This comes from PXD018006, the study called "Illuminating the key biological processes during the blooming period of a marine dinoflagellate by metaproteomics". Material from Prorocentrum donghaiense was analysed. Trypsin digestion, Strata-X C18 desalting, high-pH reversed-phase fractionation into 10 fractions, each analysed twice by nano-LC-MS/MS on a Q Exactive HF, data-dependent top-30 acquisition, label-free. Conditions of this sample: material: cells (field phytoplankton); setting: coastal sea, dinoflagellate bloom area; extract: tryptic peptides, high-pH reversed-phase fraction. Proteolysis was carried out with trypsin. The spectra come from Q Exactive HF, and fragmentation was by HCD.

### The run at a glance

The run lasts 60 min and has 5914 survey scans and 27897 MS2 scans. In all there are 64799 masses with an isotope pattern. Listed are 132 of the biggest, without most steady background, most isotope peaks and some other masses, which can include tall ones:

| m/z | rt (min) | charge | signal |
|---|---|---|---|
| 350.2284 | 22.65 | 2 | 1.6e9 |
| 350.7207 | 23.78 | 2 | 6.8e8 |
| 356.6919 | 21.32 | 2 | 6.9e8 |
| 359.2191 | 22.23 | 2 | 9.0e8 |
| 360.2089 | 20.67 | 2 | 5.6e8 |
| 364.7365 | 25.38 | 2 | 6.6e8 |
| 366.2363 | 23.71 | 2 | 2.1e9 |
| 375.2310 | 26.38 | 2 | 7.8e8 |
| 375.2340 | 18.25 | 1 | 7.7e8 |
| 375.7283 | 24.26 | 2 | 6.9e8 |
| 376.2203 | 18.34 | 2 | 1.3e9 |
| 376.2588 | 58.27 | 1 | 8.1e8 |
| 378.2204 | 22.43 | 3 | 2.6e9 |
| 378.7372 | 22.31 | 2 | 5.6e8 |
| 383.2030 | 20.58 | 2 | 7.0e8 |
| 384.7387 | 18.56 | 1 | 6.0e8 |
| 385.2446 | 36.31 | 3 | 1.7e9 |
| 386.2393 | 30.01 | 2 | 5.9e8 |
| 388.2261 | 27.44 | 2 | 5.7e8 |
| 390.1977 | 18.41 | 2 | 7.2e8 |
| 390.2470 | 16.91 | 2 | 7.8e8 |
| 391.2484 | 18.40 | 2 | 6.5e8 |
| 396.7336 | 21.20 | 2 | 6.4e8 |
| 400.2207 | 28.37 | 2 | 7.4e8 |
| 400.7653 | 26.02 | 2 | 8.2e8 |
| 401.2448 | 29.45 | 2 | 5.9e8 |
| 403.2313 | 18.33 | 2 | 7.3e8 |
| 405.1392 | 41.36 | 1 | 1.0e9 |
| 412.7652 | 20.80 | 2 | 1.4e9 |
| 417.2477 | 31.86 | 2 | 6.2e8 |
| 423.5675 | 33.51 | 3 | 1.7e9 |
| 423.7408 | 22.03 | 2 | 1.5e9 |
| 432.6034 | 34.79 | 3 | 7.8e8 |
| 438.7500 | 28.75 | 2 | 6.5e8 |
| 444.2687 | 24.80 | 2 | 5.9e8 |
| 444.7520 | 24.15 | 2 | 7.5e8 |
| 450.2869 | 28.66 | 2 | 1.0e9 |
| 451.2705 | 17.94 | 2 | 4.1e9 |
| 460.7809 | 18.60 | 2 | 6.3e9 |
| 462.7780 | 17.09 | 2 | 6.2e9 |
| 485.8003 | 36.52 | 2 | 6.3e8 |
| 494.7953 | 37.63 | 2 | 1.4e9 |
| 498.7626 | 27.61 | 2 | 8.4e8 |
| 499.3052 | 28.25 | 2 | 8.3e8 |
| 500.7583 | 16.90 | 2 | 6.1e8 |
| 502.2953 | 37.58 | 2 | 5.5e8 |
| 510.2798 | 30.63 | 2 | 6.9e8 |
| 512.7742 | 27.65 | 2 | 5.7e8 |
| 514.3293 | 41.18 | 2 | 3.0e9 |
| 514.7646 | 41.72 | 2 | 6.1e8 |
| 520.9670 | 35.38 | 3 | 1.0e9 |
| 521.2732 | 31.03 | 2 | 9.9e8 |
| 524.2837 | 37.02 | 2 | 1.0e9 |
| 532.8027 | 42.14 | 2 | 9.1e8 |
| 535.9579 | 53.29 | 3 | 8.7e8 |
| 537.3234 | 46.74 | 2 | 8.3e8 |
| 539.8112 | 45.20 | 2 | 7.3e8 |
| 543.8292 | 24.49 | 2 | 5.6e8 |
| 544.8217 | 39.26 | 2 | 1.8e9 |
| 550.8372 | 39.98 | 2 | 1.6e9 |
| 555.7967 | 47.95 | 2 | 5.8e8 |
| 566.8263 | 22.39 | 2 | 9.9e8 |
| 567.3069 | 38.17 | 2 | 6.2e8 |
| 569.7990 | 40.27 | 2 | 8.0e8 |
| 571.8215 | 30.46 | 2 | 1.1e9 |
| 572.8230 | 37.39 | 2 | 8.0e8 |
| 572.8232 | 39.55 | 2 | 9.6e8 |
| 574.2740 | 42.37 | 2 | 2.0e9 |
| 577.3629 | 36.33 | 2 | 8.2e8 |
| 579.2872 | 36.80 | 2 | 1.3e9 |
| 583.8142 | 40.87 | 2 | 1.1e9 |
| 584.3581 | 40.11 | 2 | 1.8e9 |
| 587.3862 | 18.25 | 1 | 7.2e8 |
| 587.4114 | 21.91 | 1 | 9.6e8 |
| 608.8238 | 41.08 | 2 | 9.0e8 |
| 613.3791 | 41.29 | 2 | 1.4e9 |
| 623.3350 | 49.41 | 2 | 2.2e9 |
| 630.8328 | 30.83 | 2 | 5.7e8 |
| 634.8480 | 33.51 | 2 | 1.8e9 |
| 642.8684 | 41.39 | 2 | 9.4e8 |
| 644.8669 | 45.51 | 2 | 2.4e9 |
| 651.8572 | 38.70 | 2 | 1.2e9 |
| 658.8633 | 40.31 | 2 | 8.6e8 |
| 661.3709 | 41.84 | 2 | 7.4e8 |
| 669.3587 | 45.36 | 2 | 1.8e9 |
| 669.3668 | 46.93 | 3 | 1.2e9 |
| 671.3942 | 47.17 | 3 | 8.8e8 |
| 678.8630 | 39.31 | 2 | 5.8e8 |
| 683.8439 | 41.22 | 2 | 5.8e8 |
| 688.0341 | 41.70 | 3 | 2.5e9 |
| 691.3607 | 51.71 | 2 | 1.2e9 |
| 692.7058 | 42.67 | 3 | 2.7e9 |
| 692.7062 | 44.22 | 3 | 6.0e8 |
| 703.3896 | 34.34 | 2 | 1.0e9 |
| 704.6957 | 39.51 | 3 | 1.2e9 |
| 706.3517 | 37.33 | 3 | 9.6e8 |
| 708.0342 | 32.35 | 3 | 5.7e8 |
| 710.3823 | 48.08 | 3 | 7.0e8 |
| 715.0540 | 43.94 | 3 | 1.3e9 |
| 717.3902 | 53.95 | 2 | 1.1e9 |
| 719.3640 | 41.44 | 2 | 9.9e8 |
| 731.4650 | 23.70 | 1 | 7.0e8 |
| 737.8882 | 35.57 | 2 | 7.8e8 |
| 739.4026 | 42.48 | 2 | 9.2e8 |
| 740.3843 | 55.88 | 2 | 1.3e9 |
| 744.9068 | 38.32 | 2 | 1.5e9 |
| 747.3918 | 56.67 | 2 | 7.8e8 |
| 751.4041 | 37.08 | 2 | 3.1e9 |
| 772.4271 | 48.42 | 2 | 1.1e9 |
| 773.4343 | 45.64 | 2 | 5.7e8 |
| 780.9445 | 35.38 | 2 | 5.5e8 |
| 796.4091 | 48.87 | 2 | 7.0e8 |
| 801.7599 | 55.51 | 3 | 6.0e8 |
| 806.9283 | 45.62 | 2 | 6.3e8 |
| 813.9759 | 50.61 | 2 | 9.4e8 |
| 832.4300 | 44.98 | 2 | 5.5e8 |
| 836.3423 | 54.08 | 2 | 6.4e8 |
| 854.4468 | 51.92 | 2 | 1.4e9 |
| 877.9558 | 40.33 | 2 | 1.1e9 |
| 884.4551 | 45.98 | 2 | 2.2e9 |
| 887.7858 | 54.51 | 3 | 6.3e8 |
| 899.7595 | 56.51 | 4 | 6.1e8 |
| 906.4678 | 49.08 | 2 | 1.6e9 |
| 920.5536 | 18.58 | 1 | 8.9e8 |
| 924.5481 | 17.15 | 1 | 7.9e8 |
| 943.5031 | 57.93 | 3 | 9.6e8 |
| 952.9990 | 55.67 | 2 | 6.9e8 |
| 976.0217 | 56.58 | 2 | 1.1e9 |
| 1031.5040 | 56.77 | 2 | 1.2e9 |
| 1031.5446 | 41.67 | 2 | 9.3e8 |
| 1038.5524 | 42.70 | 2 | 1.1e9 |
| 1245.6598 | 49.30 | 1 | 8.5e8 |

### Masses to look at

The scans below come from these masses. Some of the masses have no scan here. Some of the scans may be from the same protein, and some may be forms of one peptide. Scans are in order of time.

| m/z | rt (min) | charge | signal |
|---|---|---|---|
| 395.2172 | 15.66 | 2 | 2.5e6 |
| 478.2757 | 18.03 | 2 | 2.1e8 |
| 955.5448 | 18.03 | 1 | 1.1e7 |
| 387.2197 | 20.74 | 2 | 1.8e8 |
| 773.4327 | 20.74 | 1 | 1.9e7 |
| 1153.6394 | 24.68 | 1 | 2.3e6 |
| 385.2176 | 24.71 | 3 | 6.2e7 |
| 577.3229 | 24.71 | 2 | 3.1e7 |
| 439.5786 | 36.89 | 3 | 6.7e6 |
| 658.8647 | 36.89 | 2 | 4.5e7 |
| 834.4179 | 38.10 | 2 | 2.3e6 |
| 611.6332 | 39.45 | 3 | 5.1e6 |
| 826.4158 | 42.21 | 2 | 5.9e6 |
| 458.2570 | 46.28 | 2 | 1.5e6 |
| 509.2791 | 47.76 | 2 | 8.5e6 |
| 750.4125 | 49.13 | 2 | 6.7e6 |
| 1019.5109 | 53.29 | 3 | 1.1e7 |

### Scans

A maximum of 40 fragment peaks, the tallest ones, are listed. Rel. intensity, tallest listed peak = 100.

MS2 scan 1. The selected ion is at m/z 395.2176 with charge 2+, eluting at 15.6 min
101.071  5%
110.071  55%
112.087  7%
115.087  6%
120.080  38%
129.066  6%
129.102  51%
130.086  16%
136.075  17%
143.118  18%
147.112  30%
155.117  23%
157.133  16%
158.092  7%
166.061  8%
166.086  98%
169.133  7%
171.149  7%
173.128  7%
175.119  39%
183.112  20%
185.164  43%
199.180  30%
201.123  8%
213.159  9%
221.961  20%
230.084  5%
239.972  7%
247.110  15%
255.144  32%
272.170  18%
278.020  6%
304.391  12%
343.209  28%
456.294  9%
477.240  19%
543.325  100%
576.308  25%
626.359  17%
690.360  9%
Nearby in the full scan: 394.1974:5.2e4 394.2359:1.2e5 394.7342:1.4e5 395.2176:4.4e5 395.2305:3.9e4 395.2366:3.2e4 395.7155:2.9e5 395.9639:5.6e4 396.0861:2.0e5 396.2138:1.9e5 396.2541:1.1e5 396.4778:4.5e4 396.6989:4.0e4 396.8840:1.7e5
Fragment matches:
m/z 175.119: y1
m/z 272.170: y2
m/z 343.209: y3
m/z 456.294: y4
m/z 543.325: y5
m/z 690.360: y6
m/z 247.110: b2
m/z 158.092: y1-NH3
m/z 255.144: y2-NH3
m/z 626.359: y6-CH4SO
m/z 183.112: b2-CH4SO
m/z 112.087: immonium R-NH3
Candidates, best first:
  VM[+15.9949]SIAPR [0.99]

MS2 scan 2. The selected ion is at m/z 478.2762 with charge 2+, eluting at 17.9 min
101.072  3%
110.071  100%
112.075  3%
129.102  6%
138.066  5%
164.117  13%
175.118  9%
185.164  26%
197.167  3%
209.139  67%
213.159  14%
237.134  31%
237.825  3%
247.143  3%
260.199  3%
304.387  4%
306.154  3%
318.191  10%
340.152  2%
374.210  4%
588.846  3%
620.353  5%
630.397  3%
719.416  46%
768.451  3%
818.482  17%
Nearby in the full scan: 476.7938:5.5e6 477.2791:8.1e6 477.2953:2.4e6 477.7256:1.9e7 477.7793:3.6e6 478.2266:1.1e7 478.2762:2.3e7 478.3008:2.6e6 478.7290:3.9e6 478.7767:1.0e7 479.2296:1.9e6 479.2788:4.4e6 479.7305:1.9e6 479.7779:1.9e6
Fragment matches:
m/z 175.118: y1
m/z 374.210: y3
m/z 620.353: y5
m/z 719.416: y6
m/z 818.482: y7
m/z 237.134: b2
m/z 318.191: b3-H2O
m/z 209.139: a2
m/z 247.143: internal VF
m/z 101.072: immonium Q
m/z 110.071: immonium H
Candidates, best first:
  HVVFVAQR [0.98]

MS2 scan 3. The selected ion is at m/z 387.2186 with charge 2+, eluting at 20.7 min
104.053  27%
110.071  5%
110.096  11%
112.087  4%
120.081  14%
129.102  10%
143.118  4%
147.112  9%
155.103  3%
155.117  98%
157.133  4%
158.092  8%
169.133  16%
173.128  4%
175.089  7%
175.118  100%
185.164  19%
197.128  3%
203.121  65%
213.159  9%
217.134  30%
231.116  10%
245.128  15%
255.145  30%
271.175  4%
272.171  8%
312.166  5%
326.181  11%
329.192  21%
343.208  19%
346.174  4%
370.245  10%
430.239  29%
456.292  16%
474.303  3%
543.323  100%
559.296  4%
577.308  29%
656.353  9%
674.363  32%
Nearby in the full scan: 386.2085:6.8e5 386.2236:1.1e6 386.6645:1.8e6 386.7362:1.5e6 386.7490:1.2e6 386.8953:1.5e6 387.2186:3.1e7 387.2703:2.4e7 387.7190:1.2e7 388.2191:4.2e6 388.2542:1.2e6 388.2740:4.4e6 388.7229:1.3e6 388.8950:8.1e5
Relative to scan 1, this peptide measures about 16.00 Da lighter. Shared peaks include scan 1's y1, y2, y3, y4 and y5. Moved by the same mass: scan 1's b2 to 231.116, y6 to 674.363.
Fragment matches:
m/z 175.118: y1
m/z 272.171: y2
m/z 343.208: y3
m/z 456.292: y4
m/z 543.323: y5
m/z 674.363: y6
m/z 231.116: b2
m/z 158.092: y1-NH3
m/z 255.145: y2-NH3
m/z 326.181: y3-NH3
m/z 656.353: y6-H2O
m/z 203.121: a2
m/z 104.053: immonium M
m/z 112.087: immonium R-NH3
Candidates, best first:
  VMSIAPR [0.98]

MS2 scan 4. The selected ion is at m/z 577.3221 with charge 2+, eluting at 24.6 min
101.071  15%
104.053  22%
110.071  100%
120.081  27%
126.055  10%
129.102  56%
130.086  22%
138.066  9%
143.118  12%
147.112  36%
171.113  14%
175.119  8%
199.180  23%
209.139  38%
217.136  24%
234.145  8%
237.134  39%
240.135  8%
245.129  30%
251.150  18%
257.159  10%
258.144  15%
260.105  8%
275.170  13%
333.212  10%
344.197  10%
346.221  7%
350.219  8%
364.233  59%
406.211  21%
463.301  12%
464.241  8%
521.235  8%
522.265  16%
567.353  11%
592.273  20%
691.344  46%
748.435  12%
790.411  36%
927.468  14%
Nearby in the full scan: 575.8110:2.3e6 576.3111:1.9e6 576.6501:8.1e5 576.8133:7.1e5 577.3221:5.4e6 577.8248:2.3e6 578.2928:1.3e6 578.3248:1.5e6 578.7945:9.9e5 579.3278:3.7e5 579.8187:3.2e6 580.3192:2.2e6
Fragment matches:
m/z 147.112: y1
m/z 275.170: y2
m/z 406.211: y3
m/z 521.235: y4
m/z 592.273: y5
m/z 691.344: y6
m/z 790.411: y7
m/z 927.468: y8
m/z 464.241: y8(2+)
m/z 364.233: b3
m/z 463.301: b4
m/z 748.435: b7
m/z 129.102: y1-H2O
m/z 130.086: y1-NH3
m/z 257.159: y2-H2O
m/z 258.144: y2-NH3
m/z 346.221: b3-H2O
m/z 199.180: a2
m/z 143.118: internal VA-CO
m/z 171.113: internal VA
m/z 209.139: internal HV-CO
m/z 237.134: internal HV
m/z 251.150: internal LH
m/z 260.105: internal MQ
m/z 350.219: internal LHV
m/z 101.071: immonium Q
m/z 104.053: immonium M
m/z 110.071: immonium H
Candidates, best first:
  ILHVVADMQK [0.99]

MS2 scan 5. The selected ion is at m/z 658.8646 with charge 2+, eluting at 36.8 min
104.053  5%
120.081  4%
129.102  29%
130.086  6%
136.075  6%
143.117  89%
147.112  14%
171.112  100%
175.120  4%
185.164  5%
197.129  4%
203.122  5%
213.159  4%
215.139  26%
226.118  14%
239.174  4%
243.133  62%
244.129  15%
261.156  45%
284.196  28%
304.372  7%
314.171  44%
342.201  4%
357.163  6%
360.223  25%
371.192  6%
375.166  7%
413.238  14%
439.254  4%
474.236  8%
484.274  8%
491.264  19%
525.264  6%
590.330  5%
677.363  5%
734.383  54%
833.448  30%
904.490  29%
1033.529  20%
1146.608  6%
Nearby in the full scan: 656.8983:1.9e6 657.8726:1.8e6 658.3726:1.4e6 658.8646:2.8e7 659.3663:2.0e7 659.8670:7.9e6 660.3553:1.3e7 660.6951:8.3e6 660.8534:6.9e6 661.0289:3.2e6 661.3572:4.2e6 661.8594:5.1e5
Fragment matches:
m/z 147.112: y1
m/z 261.156: y2
m/z 360.223: y3
m/z 491.264: y4
m/z 590.330: y5
m/z 677.363: y6
m/z 734.383: y7
m/z 833.448: y8
m/z 904.490: y9
m/z 1033.529: y10
m/z 1146.608: y11
m/z 171.112: b2
m/z 284.196: b3
m/z 413.238: b4
m/z 484.274: b5
m/z 129.102: y1-H2O
m/z 130.086: y1-NH3
m/z 244.129: y2-NH3
m/z 474.236: y4-NH3
m/z 143.117: a2
m/z 185.164: internal VL-CO
m/z 213.159: internal VL
m/z 215.139: internal LE-CO
m/z 243.133: internal LE
m/z 314.171: internal LEA
m/z 342.201: internal VLE
m/z 375.166: internal GSVM
m/z 104.053: immonium M
Candidates, best first:
  AVLEAVGSVMVNK [0.99]

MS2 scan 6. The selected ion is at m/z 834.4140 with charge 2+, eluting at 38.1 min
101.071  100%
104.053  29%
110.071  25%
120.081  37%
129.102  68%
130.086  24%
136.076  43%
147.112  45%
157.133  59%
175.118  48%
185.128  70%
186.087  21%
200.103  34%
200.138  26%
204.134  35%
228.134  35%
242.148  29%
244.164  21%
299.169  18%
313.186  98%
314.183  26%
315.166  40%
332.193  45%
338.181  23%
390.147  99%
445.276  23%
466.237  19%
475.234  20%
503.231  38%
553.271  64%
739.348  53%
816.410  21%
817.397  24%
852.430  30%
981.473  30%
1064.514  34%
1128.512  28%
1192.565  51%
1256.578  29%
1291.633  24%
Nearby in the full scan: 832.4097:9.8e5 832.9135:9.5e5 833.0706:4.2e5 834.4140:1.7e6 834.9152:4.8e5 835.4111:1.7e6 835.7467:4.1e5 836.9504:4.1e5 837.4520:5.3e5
Fragment matches:
m/z 175.118: y1
m/z 338.181: y2
m/z 466.237: y3
m/z 553.271: y4
m/z 739.348: y5
m/z 852.430: y6
m/z 981.473: y7
m/z 1128.512: y8
m/z 1256.578: y9
m/z 185.128: b2
m/z 313.186: b3
m/z 1064.514: y8-CH4SO
m/z 1192.565: y9-CH4SO
m/z 1291.633: y10-CH4SO
m/z 157.133: a2
m/z 299.169: internal AQV
m/z 101.071: immonium Q
m/z 104.053: immonium M
m/z 136.076: immonium Y
Candidates, best first:
  LAQVQM[+15.9949]ELWSQYR [0.99]

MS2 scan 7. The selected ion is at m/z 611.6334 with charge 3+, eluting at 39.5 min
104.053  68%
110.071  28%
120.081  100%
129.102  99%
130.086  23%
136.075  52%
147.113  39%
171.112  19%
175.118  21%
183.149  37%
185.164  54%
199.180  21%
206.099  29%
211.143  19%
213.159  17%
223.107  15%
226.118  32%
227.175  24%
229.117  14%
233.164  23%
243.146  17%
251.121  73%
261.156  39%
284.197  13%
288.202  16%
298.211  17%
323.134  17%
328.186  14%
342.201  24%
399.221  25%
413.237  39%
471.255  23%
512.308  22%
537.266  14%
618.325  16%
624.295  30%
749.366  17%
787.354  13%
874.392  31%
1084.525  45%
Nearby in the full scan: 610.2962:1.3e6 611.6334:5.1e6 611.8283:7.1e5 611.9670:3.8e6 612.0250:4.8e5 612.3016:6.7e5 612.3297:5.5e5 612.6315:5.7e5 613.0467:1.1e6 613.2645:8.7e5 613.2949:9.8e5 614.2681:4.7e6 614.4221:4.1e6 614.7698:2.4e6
Fragment matches:
m/z 147.113: y1
m/z 261.156: y2
m/z 537.266: y4
m/z 624.295: y5
m/z 787.354: y6
m/z 874.392: y7
m/z 1084.525: y9
m/z 749.366: b6
m/z 129.102: y1-H2O
m/z 130.086: y1-NH3
m/z 243.146: y2-H2O
m/z 471.255: b8-H2O(2+)
m/z 251.121: a2
m/z 183.149: internal IP-CO
m/z 211.143: internal IP
m/z 104.053: immonium M
m/z 120.081: immonium F
m/z 136.075: immonium Y
Candidates, best first:
  MFDNKIPLSYSFENK [0.99]

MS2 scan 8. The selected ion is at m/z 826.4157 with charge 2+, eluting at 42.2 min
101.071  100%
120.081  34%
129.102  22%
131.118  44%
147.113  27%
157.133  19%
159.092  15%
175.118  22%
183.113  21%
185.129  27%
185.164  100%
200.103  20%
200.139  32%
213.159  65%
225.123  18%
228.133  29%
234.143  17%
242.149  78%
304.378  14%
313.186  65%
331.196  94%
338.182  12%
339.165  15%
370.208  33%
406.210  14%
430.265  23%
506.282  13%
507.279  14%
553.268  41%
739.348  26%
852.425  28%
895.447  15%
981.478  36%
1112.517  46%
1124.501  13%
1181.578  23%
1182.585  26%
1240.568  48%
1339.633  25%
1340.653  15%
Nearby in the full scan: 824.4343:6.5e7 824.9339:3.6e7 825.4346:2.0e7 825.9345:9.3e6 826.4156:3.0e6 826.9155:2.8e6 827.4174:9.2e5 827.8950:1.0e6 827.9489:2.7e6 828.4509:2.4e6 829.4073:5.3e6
Relative to scan 6, the neutral mass is about 16.00 Da lighter. The peaks in common include scan 6's b2, b3, y1, y2, y4, y5, y6 and y7. Shifted by that mass: scan 6's y8 to 1112.517, y9 to 1240.568.
Fragment matches:
m/z 175.118: y1
m/z 338.182: y2
m/z 553.268: y4
m/z 739.348: y5
m/z 852.425: y6
m/z 981.478: y7
m/z 1112.517: y8
m/z 1240.568: y9
m/z 1339.633: y10
m/z 185.129: b2
m/z 313.186: b3
m/z 157.133: a2
m/z 101.071: immonium Q
m/z 159.092: immonium W
Candidates, best first:
  LAQVQMELWSQYR [0.99]

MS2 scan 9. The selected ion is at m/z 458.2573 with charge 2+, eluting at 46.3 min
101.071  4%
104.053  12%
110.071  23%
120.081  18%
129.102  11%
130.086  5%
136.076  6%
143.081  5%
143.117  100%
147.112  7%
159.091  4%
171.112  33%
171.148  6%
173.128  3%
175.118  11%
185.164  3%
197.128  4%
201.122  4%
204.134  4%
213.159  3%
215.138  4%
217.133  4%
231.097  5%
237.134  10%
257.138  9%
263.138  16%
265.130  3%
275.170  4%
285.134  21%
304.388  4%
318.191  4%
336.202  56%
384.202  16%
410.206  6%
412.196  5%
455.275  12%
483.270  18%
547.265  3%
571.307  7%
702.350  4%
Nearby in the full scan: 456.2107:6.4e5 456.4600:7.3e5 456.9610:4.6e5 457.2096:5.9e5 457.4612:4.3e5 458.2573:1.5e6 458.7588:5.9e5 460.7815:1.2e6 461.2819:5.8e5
Fragment matches:
m/z 263.138: y2
m/z 410.206: y3
m/z 547.265: y4
m/z 171.112: b2
m/z 318.191: b6-H2O(2+)
m/z 143.117: a2
m/z 237.134: internal VH
m/z 257.138: internal HF-CO
m/z 285.134: internal HF
m/z 336.202: internal VVH
m/z 384.202: internal VHF
m/z 483.270: internal VVHF
m/z 110.071: immonium H
m/z 120.081: immonium F
Candidates, best first:
  AVVVHFPF [0.95]

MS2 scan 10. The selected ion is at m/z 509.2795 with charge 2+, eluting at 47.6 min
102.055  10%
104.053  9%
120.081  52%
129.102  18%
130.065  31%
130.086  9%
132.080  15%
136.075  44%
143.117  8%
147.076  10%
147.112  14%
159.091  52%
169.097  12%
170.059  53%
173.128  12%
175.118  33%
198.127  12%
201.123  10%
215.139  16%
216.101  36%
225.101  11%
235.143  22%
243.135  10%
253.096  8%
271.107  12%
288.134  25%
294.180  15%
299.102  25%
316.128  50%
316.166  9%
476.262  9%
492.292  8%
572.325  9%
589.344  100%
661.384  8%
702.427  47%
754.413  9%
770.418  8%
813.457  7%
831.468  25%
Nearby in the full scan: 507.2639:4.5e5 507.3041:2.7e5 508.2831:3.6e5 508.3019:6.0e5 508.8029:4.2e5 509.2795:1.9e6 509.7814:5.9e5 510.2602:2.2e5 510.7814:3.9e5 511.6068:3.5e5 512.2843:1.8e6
Fragment matches:
m/z 175.118: y1
m/z 492.292: y4
m/z 589.344: y5
m/z 702.427: y6
m/z 831.468: y7
m/z 316.128: b2
m/z 813.457: y7-H2O
m/z 288.134: a2
m/z 169.097: internal PA
m/z 215.139: internal EL-CO
m/z 243.135: internal EL
m/z 316.166: internal PAF
m/z 102.055: immonium E
m/z 120.081: immonium F
m/z 159.091: immonium W
Candidates, best first:
  WELPAFVR [0.99]

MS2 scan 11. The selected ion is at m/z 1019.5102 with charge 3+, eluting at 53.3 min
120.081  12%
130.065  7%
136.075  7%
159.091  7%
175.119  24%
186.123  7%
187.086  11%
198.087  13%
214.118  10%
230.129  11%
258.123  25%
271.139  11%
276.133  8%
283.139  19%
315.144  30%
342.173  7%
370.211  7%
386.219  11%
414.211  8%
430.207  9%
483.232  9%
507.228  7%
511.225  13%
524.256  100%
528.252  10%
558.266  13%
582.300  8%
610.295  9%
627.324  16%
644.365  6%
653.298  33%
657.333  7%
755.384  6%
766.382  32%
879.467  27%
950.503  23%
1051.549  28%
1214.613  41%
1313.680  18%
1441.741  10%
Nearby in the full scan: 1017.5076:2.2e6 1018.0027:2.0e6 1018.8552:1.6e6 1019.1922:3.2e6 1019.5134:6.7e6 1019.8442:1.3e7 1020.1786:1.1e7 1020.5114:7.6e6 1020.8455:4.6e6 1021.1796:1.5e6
Fragment matches:
m/z 175.119: y1
m/z 524.256: y4
m/z 653.298: y5
m/z 766.382: y6
m/z 879.467: y7
m/z 950.503: y8
m/z 1051.549: y9
m/z 1214.613: y10
m/z 1313.680: y11
m/z 1441.741: y12
m/z 258.123: b2
m/z 315.144: b3
m/z 414.211: b4
m/z 528.252: b5
m/z 627.324: b6
m/z 755.384: b7
m/z 507.228: y4-NH3
m/z 511.225: b5-NH3
m/z 610.295: b6-NH3
m/z 230.129: a2
m/z 386.219: a4
m/z 186.123: internal VN-CO
m/z 214.118: internal VN
m/z 271.139: internal GVN
m/z 276.133: internal FQ
m/z 283.139: internal PAN
m/z 342.173: internal NVQ
m/z 430.207: internal PANF
m/z 558.266: internal PANFQ
m/z 657.333: internal PANFQV
m/z 120.081: immonium F
m/z 136.075: immonium Y
m/z 159.091: immonium W
Candidates, best first:
  AWGVNVQSLSGSPANFQVYTALLEPHDR [0.99]

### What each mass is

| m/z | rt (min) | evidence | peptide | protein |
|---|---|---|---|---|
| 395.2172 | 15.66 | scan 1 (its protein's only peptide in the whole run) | VM[+15.9949]SIAPR | Uncharacterized protein (A0ABN9WMZ2) (rests on one peptide) |
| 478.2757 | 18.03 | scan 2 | HVVFVAQR | 40S ribosomal protein S7 (A0ABN9WW29) |
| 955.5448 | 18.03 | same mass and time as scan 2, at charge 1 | HVVFVAQR | 40S ribosomal protein S7 (A0ABN9WW29) |
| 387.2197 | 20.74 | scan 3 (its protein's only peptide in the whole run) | VMSIAPR | Uncharacterized protein (A0ABN9WMZ2) (rests on one peptide) |
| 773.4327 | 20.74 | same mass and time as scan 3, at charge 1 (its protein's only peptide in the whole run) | VMSIAPR | Uncharacterized protein (A0ABN9WMZ2) (rests on one peptide) |
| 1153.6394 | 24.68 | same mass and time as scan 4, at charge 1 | ILHVVADMQK | Uncharacterized protein (A0ABN9QMV6) |
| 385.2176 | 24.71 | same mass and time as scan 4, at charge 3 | ILHVVADMQK | Uncharacterized protein (A0ABN9QMV6) |
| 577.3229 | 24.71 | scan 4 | ILHVVADMQK | Uncharacterized protein (A0ABN9QMV6) |
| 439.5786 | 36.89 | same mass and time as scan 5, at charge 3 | AVLEAVGSVMVNK | Serine hydroxymethyltransferase (A0ABN9RSZ7) |
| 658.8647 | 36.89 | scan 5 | AVLEAVGSVMVNK | Serine hydroxymethyltransferase (A0ABN9RSZ7) |
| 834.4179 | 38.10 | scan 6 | LAQVQM[+15.9949]ELWSQYR | Uncharacterized protein (A0ABN9QMV6) |
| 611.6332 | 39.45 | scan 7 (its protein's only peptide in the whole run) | MFDNKIPLSYSFENK | Beta-glucosidase (A0ABN9TAC3) (rests on one peptide) |
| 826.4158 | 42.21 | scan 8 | LAQVQMELWSQYR | Uncharacterized protein (A0ABN9QMV6) |
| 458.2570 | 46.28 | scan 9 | AVVVHFPF | 40S ribosomal protein S7 (A0ABN9WW29) |
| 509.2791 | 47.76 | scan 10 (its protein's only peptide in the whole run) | WELPAFVR | Peptidase M16 C-terminal domain-containing protein (A0ABN9UKN8) (rests on one peptide) |
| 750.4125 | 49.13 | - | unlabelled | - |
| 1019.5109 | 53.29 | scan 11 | AWGVNVQSLSGSPANFQVYTALLEPHDR | Serine hydroxymethyltransferase (A0ABN9RSZ7) |

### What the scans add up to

- Scans 2 and 9: 2 peptides of 40S ribosomal protein S7 (PCOR1329_LOCUS71120, A0ABN9WW29, Prorocentrum cordatum). These scans cover residues 60-67 and 92-99 of its 192 residues.
- Scans 4, 6 and 8: 2 peptides of Uncharacterized protein (PCOR1329_LOCUS12796, A0ABN9QMV6, Prorocentrum cordatum). These scans cover residues 83-95 and 147-156 of its 537 residues.
- Scans 5 and 11: 2 peptides of Serine hydroxymethyltransferase (PCOR1329_LOCUS23463, A0ABN9RSZ7, Prorocentrum cordatum). These scans cover residues 75-87 and 125-152 of its 1030 residues.